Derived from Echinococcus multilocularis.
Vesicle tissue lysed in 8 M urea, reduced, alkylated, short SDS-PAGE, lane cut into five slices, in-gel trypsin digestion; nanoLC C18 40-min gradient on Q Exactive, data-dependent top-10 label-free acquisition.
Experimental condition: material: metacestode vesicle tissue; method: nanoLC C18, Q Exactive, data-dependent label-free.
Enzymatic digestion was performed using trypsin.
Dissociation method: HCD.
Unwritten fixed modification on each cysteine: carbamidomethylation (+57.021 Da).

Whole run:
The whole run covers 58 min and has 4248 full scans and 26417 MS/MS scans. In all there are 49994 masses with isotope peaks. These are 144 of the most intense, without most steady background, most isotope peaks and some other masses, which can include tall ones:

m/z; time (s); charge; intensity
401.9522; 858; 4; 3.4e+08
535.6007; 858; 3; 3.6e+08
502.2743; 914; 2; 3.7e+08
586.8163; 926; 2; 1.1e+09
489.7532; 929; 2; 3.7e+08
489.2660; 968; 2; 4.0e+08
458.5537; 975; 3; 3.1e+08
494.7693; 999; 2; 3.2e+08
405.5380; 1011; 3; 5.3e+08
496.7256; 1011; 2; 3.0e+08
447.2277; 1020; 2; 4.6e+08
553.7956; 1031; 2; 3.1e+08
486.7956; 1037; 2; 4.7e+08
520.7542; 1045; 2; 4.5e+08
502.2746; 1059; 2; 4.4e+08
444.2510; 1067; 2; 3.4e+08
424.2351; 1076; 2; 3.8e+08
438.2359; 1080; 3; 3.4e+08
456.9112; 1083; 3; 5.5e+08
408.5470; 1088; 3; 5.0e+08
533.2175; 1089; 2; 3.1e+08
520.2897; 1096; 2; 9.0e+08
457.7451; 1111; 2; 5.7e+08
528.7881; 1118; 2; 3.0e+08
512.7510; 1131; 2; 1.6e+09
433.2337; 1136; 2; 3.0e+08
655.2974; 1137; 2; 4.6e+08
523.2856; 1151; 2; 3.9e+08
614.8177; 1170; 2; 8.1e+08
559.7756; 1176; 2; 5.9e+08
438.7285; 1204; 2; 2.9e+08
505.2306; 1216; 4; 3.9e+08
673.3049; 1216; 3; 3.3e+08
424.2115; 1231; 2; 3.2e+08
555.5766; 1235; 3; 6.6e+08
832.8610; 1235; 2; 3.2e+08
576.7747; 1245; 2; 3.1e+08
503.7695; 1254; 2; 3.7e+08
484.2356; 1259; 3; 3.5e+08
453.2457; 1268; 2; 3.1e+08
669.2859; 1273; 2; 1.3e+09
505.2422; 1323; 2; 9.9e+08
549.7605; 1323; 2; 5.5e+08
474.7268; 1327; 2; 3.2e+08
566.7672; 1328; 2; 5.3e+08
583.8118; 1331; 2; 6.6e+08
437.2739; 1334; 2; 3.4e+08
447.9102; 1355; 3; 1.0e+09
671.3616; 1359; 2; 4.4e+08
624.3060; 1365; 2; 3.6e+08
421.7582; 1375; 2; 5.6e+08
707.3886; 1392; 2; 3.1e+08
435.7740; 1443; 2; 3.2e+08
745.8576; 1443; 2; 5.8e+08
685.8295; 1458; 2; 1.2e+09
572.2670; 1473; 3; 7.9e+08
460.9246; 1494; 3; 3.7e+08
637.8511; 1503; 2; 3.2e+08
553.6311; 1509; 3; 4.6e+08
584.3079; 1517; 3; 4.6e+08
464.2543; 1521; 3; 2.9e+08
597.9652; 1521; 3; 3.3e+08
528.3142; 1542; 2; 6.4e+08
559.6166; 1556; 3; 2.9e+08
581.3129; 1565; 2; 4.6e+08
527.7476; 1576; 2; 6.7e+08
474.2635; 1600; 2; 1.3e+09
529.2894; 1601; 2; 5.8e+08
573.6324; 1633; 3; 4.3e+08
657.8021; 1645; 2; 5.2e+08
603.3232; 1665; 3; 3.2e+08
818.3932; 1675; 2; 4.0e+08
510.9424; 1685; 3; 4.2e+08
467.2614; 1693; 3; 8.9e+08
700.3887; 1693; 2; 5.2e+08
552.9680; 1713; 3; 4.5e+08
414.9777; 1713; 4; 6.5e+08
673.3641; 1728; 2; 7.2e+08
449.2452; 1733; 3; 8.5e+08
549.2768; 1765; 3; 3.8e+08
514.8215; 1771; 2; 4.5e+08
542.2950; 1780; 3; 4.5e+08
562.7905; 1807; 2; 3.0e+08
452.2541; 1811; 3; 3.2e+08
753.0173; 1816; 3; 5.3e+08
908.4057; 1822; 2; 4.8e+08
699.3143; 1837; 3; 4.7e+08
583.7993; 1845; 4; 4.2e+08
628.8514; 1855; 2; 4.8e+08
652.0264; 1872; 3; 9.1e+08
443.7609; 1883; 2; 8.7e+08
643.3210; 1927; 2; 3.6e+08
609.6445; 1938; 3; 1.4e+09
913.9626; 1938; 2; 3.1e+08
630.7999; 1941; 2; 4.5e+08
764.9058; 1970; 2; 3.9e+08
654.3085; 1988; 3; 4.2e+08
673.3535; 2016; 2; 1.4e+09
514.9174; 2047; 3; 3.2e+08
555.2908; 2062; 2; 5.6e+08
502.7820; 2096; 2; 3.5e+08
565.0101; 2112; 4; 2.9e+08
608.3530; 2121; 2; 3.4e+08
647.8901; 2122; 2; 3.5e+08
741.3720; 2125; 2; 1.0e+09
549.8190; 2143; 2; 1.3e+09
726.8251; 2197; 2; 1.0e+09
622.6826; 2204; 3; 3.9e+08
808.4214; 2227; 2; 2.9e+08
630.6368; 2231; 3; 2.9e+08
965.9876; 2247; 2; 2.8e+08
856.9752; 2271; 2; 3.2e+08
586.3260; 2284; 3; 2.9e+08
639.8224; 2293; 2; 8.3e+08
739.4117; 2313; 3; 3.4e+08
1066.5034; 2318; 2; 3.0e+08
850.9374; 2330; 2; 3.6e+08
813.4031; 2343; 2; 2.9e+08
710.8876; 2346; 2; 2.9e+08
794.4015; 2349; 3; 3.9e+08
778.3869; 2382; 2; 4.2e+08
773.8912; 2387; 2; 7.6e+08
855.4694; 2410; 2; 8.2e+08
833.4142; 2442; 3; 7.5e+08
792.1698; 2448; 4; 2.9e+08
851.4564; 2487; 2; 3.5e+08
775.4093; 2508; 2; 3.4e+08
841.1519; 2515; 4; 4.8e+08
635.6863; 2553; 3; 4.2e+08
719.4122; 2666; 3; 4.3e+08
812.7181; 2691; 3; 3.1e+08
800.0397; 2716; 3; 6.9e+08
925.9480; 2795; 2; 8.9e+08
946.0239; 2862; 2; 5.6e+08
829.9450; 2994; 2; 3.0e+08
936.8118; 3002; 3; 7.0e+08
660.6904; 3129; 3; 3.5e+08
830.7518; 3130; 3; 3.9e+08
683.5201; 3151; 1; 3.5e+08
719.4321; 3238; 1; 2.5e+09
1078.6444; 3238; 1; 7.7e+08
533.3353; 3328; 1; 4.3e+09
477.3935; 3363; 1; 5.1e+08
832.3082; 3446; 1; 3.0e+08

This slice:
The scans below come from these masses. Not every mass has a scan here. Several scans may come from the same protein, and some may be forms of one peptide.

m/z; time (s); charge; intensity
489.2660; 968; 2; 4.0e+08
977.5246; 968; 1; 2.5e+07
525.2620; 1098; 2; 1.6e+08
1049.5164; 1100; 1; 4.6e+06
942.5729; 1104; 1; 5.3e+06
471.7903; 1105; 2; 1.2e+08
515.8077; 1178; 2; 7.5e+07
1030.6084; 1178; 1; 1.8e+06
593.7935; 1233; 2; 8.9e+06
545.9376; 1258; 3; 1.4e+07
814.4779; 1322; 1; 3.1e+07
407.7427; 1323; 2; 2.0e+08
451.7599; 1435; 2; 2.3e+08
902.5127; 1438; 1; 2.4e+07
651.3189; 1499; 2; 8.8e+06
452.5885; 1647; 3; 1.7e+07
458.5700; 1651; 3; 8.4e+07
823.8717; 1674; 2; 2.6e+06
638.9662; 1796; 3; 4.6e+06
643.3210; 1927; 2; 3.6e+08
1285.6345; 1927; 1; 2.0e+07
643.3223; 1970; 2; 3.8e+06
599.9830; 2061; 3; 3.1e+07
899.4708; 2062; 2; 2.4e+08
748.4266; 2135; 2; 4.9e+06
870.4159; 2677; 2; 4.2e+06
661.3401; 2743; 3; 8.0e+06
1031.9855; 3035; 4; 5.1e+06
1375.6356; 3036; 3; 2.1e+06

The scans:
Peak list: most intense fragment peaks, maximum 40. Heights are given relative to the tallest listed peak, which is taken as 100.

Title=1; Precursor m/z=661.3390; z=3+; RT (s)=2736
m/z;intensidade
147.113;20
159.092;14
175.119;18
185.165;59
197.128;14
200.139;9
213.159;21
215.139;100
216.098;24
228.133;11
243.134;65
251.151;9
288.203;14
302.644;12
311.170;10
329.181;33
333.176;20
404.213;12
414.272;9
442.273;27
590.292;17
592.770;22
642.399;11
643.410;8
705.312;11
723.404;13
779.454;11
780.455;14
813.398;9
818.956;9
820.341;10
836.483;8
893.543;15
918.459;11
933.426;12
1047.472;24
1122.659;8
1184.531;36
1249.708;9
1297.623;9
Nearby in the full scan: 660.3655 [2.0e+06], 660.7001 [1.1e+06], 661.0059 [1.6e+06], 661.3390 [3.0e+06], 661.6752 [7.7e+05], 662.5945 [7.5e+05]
Proposed sequence: no confident match

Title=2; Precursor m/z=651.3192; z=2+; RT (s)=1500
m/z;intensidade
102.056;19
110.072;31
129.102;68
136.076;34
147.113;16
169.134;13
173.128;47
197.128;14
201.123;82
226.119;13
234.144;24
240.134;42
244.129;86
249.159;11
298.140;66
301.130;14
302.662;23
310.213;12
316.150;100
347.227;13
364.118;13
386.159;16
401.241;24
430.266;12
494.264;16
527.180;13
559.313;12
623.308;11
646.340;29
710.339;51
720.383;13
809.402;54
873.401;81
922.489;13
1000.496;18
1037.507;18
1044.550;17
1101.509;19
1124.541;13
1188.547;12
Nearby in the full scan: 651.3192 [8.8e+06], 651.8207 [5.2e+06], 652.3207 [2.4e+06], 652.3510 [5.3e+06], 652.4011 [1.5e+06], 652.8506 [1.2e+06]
Proposed sequence: LSDIYSEM(+15.99)ISK (prob. 0.99)
From: Enolase (EmuJ_000514200, A0A068Y6F2)
Peaks accounted for:
102.056,imm. E
129.102,y_1-H2O
136.076,imm. Y
147.113,y_1
173.128,a_2
201.123,b_2
234.144,y_2
298.140,b_3-H2O
316.150,b_3
347.227,y_3
364.118,internal SEM(+15.99)
430.266,y_4-CH4SO
494.264,y_4
527.180,internal YSEM(+15.99)
559.313,y_5-CH4SO
623.308,y_5
646.340,y_6-CH4SO
710.339,y_6
809.402,y_7-CH4SO
873.401,y_7
922.489,y_8-CH4SO
1101.509,y_9
1124.541,y_10-CH4SO
1188.547,y_10

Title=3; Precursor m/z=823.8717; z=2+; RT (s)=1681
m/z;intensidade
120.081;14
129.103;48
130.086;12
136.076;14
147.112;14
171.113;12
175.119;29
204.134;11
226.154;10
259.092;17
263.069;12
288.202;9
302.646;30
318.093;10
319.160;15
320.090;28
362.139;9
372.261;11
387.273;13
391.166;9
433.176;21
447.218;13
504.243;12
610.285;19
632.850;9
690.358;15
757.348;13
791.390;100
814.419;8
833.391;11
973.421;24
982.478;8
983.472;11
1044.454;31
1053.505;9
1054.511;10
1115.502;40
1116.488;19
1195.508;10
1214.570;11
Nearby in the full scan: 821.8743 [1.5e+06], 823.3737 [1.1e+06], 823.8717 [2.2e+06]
Proposed sequence: IGM(+15.99)DVAASEFYQDGK (prob. 0.99)
From: Enolase (EmuJ_000514200, A0A068Y6F2)
Peaks accounted for:
120.081,imm. F
129.103,y_1-H2O
130.086,y_1-NH3
136.076,imm. Y
147.112,y_1
171.113,b_2
204.134,y_2
319.160,y_3
320.090,internal GM(+15.99)D
362.139,internal M(+15.99)DV
433.176,b_4
447.218,y_4
610.285,y_5
757.348,y_6
973.421,y_8
1044.454,y_9
1115.502,y_10
1214.570,y_11

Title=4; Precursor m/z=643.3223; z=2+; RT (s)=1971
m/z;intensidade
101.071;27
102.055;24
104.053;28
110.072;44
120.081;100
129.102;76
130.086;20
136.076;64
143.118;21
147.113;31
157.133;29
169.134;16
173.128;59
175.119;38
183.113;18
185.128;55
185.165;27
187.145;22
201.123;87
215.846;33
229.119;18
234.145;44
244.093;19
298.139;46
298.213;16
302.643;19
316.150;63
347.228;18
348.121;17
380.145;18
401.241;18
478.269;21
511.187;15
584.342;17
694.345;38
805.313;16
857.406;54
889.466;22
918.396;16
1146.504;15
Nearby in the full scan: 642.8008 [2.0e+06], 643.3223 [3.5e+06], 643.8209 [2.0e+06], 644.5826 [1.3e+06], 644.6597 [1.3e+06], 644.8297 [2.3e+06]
Compared with scan 2, this peptide measures about 15.99 Da lighter. The peaks in common include that scan's b_2, b_3, y_1, y_2 and y_3. Shifted by that mass: scan 2's y_4 to 478.269, y_6 to 694.345, y_7 to 857.406.
Proposed sequence: LSDIYSEMISK (prob. 0.99)
From: Enolase (EmuJ_000514200, A0A068Y6F2)
Peaks accounted for:
102.055,imm. E
104.053,imm. M
129.102,y_1-H2O
130.086,y_1-NH3
136.076,imm. Y
147.113,y_1
173.128,a_2
183.113,b_2-H2O
201.123,b_2
229.119,internal DI
234.145,y_2
298.139,b_3-H2O
316.150,b_3
347.228,y_3
348.121,internal SEM
380.145,internal YSE
478.269,y_4
511.187,internal YSEM
694.345,y_6
857.406,y_7

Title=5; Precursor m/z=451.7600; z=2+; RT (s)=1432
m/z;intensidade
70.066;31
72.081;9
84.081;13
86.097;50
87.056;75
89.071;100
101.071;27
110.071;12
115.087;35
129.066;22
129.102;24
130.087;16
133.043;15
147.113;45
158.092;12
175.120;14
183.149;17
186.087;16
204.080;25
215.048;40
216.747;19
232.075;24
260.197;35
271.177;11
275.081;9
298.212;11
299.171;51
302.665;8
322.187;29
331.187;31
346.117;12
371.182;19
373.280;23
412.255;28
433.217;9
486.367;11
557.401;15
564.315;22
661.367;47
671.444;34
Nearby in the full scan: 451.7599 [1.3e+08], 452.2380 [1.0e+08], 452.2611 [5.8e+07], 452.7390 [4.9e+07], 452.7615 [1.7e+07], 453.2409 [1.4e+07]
Proposed sequence: ACNALLLK (prob. 0.99)
From: Enolase (EmuJ_000514200, A0A068Y6F2)
Peaks accounted for:
84.081,imm. K-NH3
86.097,imm. L/I
87.056,imm. N
129.102,y_1-H2O
130.087,y_1-NH3
133.043,imm. C(cam)
147.113,y_1
204.080,a_2
232.075,b_2
260.197,y_2
298.212,internal ALL
299.171,internal NAL
346.117,b_3
373.280,y_3
412.255,internal NALL
486.367,y_4
557.401,y_5
671.444,y_6

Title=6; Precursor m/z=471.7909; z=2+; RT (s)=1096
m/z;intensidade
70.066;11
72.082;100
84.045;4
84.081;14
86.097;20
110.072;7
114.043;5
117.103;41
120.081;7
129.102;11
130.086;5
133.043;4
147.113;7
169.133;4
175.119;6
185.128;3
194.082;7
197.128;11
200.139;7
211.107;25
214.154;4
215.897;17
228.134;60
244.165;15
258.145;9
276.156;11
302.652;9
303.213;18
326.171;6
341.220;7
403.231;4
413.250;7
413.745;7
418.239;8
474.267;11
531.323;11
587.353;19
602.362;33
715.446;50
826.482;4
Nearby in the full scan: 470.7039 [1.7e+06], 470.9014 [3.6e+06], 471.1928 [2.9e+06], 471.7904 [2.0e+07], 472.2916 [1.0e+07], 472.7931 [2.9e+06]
Proposed sequence: VQLAIDRK (prob. 0.99)
From: Enolase (EmuJ_000514200, A0A068Y6F2)
Peaks accounted for:
72.082,imm. V
84.045,imm. Q-NH3
84.081,imm. K-NH3
86.097,imm. L/I
129.102,y_1-H2O
130.086,y_1-NH3
147.113,y_1
185.128,internal LA
200.139,a_2
211.107,b_2-NH3
228.134,b_2
303.213,y_2
341.220,b_3
413.250,y_7-H2O(2+)
413.745,y_7-NH3(2+)
418.239,y_3
531.323,y_4
602.362,y_5
715.446,y_6
826.482,y_7-NH3

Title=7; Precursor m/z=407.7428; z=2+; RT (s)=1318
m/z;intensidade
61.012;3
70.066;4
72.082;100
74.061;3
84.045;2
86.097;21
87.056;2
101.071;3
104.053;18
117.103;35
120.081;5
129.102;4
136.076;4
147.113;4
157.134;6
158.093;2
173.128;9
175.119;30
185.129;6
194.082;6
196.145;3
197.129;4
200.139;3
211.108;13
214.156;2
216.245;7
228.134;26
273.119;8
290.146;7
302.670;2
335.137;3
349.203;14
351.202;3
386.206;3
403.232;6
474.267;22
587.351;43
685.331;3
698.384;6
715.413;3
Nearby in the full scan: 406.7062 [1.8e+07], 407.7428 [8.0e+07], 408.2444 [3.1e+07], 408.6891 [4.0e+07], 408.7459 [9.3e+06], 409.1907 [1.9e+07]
Compared with scan 6, this peptide measures about 128.10 Da lighter. The peaks in common include that scan's b_2. Moved by the same mass: that scan's y_2 to 175.119 (y_1 here), y_3 to 290.146 (y_2 here), y_4 to 403.232 (y_3 here), y_5 to 474.267 (y_4 here), y_6 to 587.351 (y_5 here).
Proposed sequence: VQLAIDR (prob. 0.99)
From: Enolase (EmuJ_000514200, A0A068Y6F2)
Peaks accounted for:
72.082,imm. V
84.045,imm. Q-NH3
86.097,imm. L/I
101.071,imm. Q
157.134,internal LA-CO
158.093,y_1-NH3
175.119,y_1
185.129,internal LA
200.139,a_2
211.108,b_2-NH3
228.134,b_2
273.119,y_2-NH3
290.146,y_2
349.203,y_6-H2O(2+)
386.206,y_3-NH3
403.232,y_3
474.267,y_4
587.351,y_5
698.384,y_6-NH3
715.413,y_6

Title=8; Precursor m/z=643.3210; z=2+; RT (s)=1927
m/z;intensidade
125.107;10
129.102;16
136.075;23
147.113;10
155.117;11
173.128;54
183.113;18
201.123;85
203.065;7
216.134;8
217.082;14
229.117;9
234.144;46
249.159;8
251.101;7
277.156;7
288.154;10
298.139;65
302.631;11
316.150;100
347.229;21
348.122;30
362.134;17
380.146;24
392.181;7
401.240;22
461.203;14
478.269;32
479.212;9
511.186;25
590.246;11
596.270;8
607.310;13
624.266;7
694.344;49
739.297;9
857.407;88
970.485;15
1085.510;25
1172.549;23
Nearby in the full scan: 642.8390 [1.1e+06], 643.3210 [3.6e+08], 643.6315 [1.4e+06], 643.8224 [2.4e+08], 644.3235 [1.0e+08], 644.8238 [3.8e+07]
The same precursor as scan 4. The peaks in common include scan 4's b_2, b_3, y_1, y_2, y_3, y_4, y_6 and y_7.
Proposed sequence: LSDIYSEMISK (prob. 0.99)
From: Enolase (EmuJ_000514200, A0A068Y6F2)
Peaks accounted for:
129.102,y_1-H2O
136.075,imm. Y
147.113,y_1
173.128,a_2
183.113,b_2-H2O
201.123,b_2
203.065,internal SD
216.134,y_2-H2O
217.082,internal SE
229.117,internal DI
234.144,y_2
249.159,internal IY-CO
251.101,internal YS
277.156,internal IY
288.154,a_3
298.139,b_3-H2O
316.150,b_3
347.229,y_3
348.122,internal SEM
362.134,internal YSE-H2O
380.146,internal YSE
392.181,internal DIY
461.203,internal SEMI
478.269,y_4
479.212,internal SDIY
511.186,internal YSEM
607.310,y_5
694.344,y_6
857.407,y_7
970.485,y_8
1085.510,y_9
1172.549,y_10

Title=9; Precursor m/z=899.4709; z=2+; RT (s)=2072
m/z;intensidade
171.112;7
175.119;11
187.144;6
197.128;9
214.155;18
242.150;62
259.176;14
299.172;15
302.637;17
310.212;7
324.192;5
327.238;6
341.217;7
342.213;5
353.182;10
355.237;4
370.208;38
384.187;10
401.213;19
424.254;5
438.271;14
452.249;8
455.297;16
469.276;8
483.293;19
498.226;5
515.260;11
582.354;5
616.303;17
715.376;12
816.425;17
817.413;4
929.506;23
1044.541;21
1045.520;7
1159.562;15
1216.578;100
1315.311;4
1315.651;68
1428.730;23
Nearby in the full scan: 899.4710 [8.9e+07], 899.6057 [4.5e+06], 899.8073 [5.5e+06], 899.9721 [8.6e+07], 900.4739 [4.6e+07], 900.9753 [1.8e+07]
Proposed sequence: AGIQIVGDDLTVTNPER (prob. 0.99)
From: Enolase (EmuJ_000514200, A0A068Y6F2)
Peaks accounted for:
171.112,internal GI
175.119,y_1
214.155,a_3
242.150,b_3
299.172,internal GIQ
341.217,internal QIV
342.213,a_4
353.182,b_4-NH3
370.208,b_4
384.187,y_3-NH3
401.213,y_3
455.297,a_5
483.293,b_5
498.226,y_4-NH3
515.260,y_4
582.354,b_6
616.303,y_5
715.376,y_6
816.425,y_7
929.506,y_8
1044.541,y_9
1159.562,y_10
1216.578,y_11
1315.651,y_12
1428.730,y_13

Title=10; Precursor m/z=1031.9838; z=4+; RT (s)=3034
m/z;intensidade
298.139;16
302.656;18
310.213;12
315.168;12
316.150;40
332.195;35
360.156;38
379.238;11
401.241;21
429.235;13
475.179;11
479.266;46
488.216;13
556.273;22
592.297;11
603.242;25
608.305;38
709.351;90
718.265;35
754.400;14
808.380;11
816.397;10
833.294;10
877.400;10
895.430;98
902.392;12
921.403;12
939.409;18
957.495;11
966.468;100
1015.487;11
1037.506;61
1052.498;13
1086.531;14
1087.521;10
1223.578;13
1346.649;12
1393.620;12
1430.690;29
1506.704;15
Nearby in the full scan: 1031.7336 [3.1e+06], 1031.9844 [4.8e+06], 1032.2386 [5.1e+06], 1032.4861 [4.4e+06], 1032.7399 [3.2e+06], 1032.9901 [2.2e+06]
Proposed sequence: LSDIYSEMISKYPIVSIEDPFDQDDWAAWTEFNAK selected as M+1 (prob. 0.85)
From: Enolase (EmuJ_000514200, A0A068Y6F2)
Peaks accounted for:
298.139,b_3-H2O
310.213,internal PIV
315.168,y_3-NH3
316.150,b_3
332.195,y_3
360.156,internal DPF
401.241,a_4
429.235,b_4
475.179,internal DPFD
479.266,y_4
488.216,internal PFDQ
592.297,b_5
603.242,internal PFDQD
608.305,y_5
709.351,y_6
718.265,internal PFDQDD
808.380,b_7
895.430,y_7
921.403,b_8-H2O
939.409,b_8
966.468,y_8
1037.506,y_9
1052.498,b_9
1223.578,y_10
1430.690,b_12

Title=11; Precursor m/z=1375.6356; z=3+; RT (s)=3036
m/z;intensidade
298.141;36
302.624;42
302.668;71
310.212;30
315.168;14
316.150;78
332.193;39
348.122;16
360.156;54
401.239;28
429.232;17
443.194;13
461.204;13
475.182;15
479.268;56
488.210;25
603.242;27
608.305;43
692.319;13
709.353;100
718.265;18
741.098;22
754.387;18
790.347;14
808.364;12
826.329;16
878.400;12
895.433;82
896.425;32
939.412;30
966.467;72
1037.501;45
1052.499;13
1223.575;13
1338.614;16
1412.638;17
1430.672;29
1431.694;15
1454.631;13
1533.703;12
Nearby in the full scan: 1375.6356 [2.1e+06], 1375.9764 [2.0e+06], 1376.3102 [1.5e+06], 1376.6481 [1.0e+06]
Proposed sequence: LSDIYSEMISKYPIVSIEDPFDQ(+0.98)DDWAAWTEFNAK (prob. 0.55); else LSDIYSEMISKYPIVSIEDPFDQDDWAAWTEFNAK selected as M+1 (prob. 0.35)
From: Enolase (EmuJ_000514200, A0A068Y6F2)
Peaks accounted for (best match):
298.141,b_3-H2O
310.212,internal PIV
315.168,y_3-NH3
316.150,b_3
332.193,y_3
348.122,internal SEM
360.156,internal DPF
401.239,a_4
429.232,b_4
461.204,internal SEMI
475.182,internal DPFD
479.268,y_4
488.210,internal AWTE
608.305,y_5
692.319,y_6-NH3
709.353,y_6
790.347,b_7-H2O
808.364,b_7
878.400,y_7-NH3
895.433,y_7
939.412,b_8
966.467,y_8
1037.501,y_9
1052.499,b_9
1223.575,y_10
1338.614,y_11
1430.672,b_12

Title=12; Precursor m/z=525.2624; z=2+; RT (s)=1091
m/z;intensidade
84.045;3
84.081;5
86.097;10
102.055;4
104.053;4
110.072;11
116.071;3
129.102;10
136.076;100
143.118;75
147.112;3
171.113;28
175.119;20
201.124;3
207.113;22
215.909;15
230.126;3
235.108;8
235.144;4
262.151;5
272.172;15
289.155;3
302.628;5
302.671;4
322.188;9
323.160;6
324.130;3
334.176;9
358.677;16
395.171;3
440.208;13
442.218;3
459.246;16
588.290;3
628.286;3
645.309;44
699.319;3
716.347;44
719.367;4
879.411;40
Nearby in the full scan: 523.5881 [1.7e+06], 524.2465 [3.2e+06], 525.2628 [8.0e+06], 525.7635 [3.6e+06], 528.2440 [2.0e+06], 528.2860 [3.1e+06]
Proposed sequence: AVYAGEHFR (prob. 0.99)
From: Enolase (EmuJ_000514200, A0A068Y6F2)
Peaks accounted for:
84.045,imm. E-H2O
102.055,imm. E
110.072,imm. H
136.076,imm. Y
143.118,a_2
171.113,b_2
175.119,y_1
207.113,internal YA-CO
235.108,internal YA
322.188,y_2
323.160,y_5(2+)
324.130,internal GEH
334.176,b_3
358.677,y_6(2+)
395.171,internal AGEH
440.208,y_7(2+)
442.218,y_3-NH3
459.246,y_3
588.290,y_4
628.286,y_5-NH3
645.309,y_5
699.319,y_6-NH3
716.347,y_6
879.411,y_7

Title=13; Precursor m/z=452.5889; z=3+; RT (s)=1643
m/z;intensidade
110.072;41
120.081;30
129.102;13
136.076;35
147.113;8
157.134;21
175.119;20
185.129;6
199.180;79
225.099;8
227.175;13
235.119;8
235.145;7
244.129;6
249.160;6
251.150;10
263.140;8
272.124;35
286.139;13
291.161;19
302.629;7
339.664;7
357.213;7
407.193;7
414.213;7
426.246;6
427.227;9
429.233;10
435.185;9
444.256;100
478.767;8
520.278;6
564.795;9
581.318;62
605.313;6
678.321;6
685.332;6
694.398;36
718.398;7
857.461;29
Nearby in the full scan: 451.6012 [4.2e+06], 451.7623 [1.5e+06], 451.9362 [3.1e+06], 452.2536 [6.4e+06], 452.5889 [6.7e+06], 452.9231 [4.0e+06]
Proposed sequence: not identified

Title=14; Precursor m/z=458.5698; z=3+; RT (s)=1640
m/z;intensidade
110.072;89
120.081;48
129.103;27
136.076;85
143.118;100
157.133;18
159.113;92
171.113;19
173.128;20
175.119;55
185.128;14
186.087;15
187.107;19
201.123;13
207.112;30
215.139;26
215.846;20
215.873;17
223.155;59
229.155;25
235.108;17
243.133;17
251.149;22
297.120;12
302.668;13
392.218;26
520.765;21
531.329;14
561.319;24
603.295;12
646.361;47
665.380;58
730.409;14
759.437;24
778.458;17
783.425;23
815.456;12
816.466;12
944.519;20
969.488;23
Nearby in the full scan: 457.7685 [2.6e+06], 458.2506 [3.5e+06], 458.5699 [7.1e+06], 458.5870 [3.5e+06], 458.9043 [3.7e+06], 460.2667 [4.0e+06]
Against scan 12, the neutral mass is about 324.18 Da heavier. Recurring here: scan 12's b_2. Shifted by that mass, divided by the ion's charge: that scan's y_2 to 646.361 (y_5 here), y_3 to 783.425 (y_6 here), y_5 to 969.488 (y_8 here), y_6(2+) to 520.765 (y_9(2+) here).
Proposed sequence: AVYAGEHFRNPL (prob. 0.99)
From: Enolase (EmuJ_000514200, A0A068Y6F2)
Peaks accounted for:
110.072,imm. H
120.081,imm. F
136.076,imm. Y
143.118,a_2
171.113,b_2
207.112,internal YA-CO
229.155,y_2
235.108,internal YA
392.218,y_6(2+)
520.765,y_9(2+)
646.361,y_5
783.425,y_6
969.488,y_8

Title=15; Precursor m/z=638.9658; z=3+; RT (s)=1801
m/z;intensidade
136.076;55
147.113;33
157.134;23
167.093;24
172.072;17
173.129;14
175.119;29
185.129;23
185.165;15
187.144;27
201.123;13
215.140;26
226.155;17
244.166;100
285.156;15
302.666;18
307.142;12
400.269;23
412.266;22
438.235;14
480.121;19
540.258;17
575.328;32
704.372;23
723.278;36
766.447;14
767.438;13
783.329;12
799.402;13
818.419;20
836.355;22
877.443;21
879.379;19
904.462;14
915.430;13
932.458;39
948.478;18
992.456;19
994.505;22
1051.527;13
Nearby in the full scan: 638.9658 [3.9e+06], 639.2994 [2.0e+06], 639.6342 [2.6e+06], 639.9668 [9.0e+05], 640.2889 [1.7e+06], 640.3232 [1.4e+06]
Proposed sequence: unassigned

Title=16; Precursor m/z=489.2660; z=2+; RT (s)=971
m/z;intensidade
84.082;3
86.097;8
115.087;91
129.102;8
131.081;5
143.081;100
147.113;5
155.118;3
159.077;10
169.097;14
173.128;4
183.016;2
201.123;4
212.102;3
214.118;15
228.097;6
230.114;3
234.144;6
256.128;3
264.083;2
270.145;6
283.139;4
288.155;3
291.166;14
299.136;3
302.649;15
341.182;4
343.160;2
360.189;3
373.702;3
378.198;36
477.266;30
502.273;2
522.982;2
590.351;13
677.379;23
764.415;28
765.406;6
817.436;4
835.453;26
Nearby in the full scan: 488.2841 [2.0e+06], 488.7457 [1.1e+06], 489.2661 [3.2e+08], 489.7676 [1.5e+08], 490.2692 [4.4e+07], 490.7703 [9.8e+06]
Proposed sequence: AAASSIVSGSK (prob. 0.99)
From: Enolase (EmuJ_000514200, A0A068Y6F2)
Peaks accounted for:
84.082,imm. K-NH3
86.097,imm. L/I
115.087,a_2
129.102,y_1-H2O
131.081,internal AS-CO
143.081,b_2
147.113,y_1
159.077,internal AS
173.128,internal SI-CO
201.123,internal SI
212.102,internal AAS-H2O
214.118,b_3
230.114,internal AAS
234.144,y_2
270.145,internal SSI-H2O
283.139,b_4-H2O
288.155,internal SSI
291.166,y_3
360.189,y_4-H2O
373.702,y_8-H2O(2+)
378.198,y_4
477.266,y_5
590.351,y_6
677.379,y_7
764.415,y_8
817.436,y_9-H2O
835.453,y_9

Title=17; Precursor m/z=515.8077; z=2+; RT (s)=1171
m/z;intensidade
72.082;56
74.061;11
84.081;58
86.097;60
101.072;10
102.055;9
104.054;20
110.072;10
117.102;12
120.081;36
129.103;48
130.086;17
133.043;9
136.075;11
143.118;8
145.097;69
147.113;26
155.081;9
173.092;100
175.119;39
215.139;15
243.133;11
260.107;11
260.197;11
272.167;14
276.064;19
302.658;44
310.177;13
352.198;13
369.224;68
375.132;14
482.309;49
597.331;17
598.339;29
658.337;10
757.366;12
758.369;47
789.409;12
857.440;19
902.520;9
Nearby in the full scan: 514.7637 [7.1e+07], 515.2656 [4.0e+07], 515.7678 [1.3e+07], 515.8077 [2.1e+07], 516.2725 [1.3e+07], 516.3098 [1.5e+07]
Proposed sequence: KACNALLLK (prob. 0.90)
From: Enolase (EmuJ_000514200, A0A068Y6F2)
Peaks accounted for:
84.081,imm. K-NH3
86.097,imm. L/I
129.103,y_1-H2O
130.086,y_1-NH3
133.043,imm. C(cam)
147.113,y_1
260.197,y_2
658.337,b_6
902.520,y_8
Further peaks fit a co-eluting peptide: TAVCDIPPR (2+, m/z 514.76): b_2 173.092, y_1 175.119, y_3 369.224, y_4 482.309, y_5 597.331, y_6 757.366

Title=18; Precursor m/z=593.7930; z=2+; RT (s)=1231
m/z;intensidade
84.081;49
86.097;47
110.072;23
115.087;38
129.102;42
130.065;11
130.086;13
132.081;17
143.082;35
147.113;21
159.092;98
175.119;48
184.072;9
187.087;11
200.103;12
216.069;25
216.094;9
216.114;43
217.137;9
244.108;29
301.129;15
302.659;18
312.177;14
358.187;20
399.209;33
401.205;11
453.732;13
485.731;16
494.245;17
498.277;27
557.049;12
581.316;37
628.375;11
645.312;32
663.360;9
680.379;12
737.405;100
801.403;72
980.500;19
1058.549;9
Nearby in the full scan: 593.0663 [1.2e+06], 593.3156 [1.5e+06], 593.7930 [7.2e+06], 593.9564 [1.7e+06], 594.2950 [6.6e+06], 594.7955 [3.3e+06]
Proposed sequence: AAGWGVM(+15.99)VSHR (prob. 0.99)
From: Enolase (EmuJ_000514200, A0A068Y6F2)
Peaks accounted for:
110.072,imm. H
115.087,a_2
143.082,b_2
159.092,imm. W
175.119,y_1
200.103,b_3
216.114,internal GW-CO
244.108,internal GW
301.129,internal GWG
312.177,y_2
399.209,y_3
401.205,y_7(2+)
485.731,y_8-NH3(2+)
494.245,y_8(2+)
498.277,y_4
581.316,y_5-CH4SO
645.312,y_5
680.379,y_6-CH4SO
737.405,y_7-CH4SO
801.403,y_7
980.500,y_9-CH4SO

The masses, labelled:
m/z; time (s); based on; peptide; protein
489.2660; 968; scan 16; AAASSIVSGSK; Enolase (A0A068Y6F2)
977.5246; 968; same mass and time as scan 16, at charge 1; AAASSIVSGSK; Enolase (A0A068Y6F2)
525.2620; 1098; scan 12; AVYAGEHFR; Enolase (A0A068Y6F2)
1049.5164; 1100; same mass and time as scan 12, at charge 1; AVYAGEHFR; Enolase (A0A068Y6F2)
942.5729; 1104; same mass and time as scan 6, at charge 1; VQLAIDRK; Enolase (A0A068Y6F2)
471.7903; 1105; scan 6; VQLAIDRK; Enolase (A0A068Y6F2)
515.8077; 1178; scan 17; KACNALLLK; Enolase (A0A068Y6F2)
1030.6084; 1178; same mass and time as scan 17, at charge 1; KACNALLLK; Enolase (A0A068Y6F2)
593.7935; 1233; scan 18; AAGWGVM(+15.99)VSHR; Enolase (A0A068Y6F2)
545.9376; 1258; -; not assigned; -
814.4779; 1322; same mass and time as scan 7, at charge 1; VQLAIDR; Enolase (A0A068Y6F2)
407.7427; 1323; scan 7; VQLAIDR; Enolase (A0A068Y6F2)
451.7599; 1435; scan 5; ACNALLLK; Enolase (A0A068Y6F2)
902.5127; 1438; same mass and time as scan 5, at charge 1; ACNALLLK; Enolase (A0A068Y6F2)
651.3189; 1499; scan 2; LSDIYSEM(+15.99)ISK; Enolase (A0A068Y6F2)
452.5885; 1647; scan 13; not assigned; -
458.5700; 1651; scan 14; AVYAGEHFRNPL; Enolase (A0A068Y6F2)
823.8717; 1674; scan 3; IGM(+15.99)DVAASEFYQDGK; Enolase (A0A068Y6F2)
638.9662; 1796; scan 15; not assigned; -
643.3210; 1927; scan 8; LSDIYSEMISK; Enolase (A0A068Y6F2)
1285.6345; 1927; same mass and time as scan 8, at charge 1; LSDIYSEMISK; Enolase (A0A068Y6F2)
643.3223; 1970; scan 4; LSDIYSEMISK; Enolase (A0A068Y6F2)
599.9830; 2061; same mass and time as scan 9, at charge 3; AGIQIVGDDLTVTNPER; Enolase (A0A068Y6F2)
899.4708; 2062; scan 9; AGIQIVGDDLTVTNPER; Enolase (A0A068Y6F2)
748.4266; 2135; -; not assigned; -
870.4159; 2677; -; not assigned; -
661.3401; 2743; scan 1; not assigned; -
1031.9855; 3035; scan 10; LSDIYSEMISKYPIVSIEDPFDQDDWAAWTEFNAK selected as M+1; Enolase (A0A068Y6F2)
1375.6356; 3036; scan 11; LSDIYSEMISKYPIVSIEDPFDQ(+0.98)DDWAAWTEFNAK (uncertain); Enolase (A0A068Y6F2)

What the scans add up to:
- Scans 2, 3, 4, 5, 6, 7, 8, 9, 10, 11, 12, 14, 16, 17 and 18: 12 peptides of Enolase (EmuJ_000514200, A0A068Y6F2). These scans cover residues 242-256, 266-344, 363-373 and 422-433 of its 433 residues.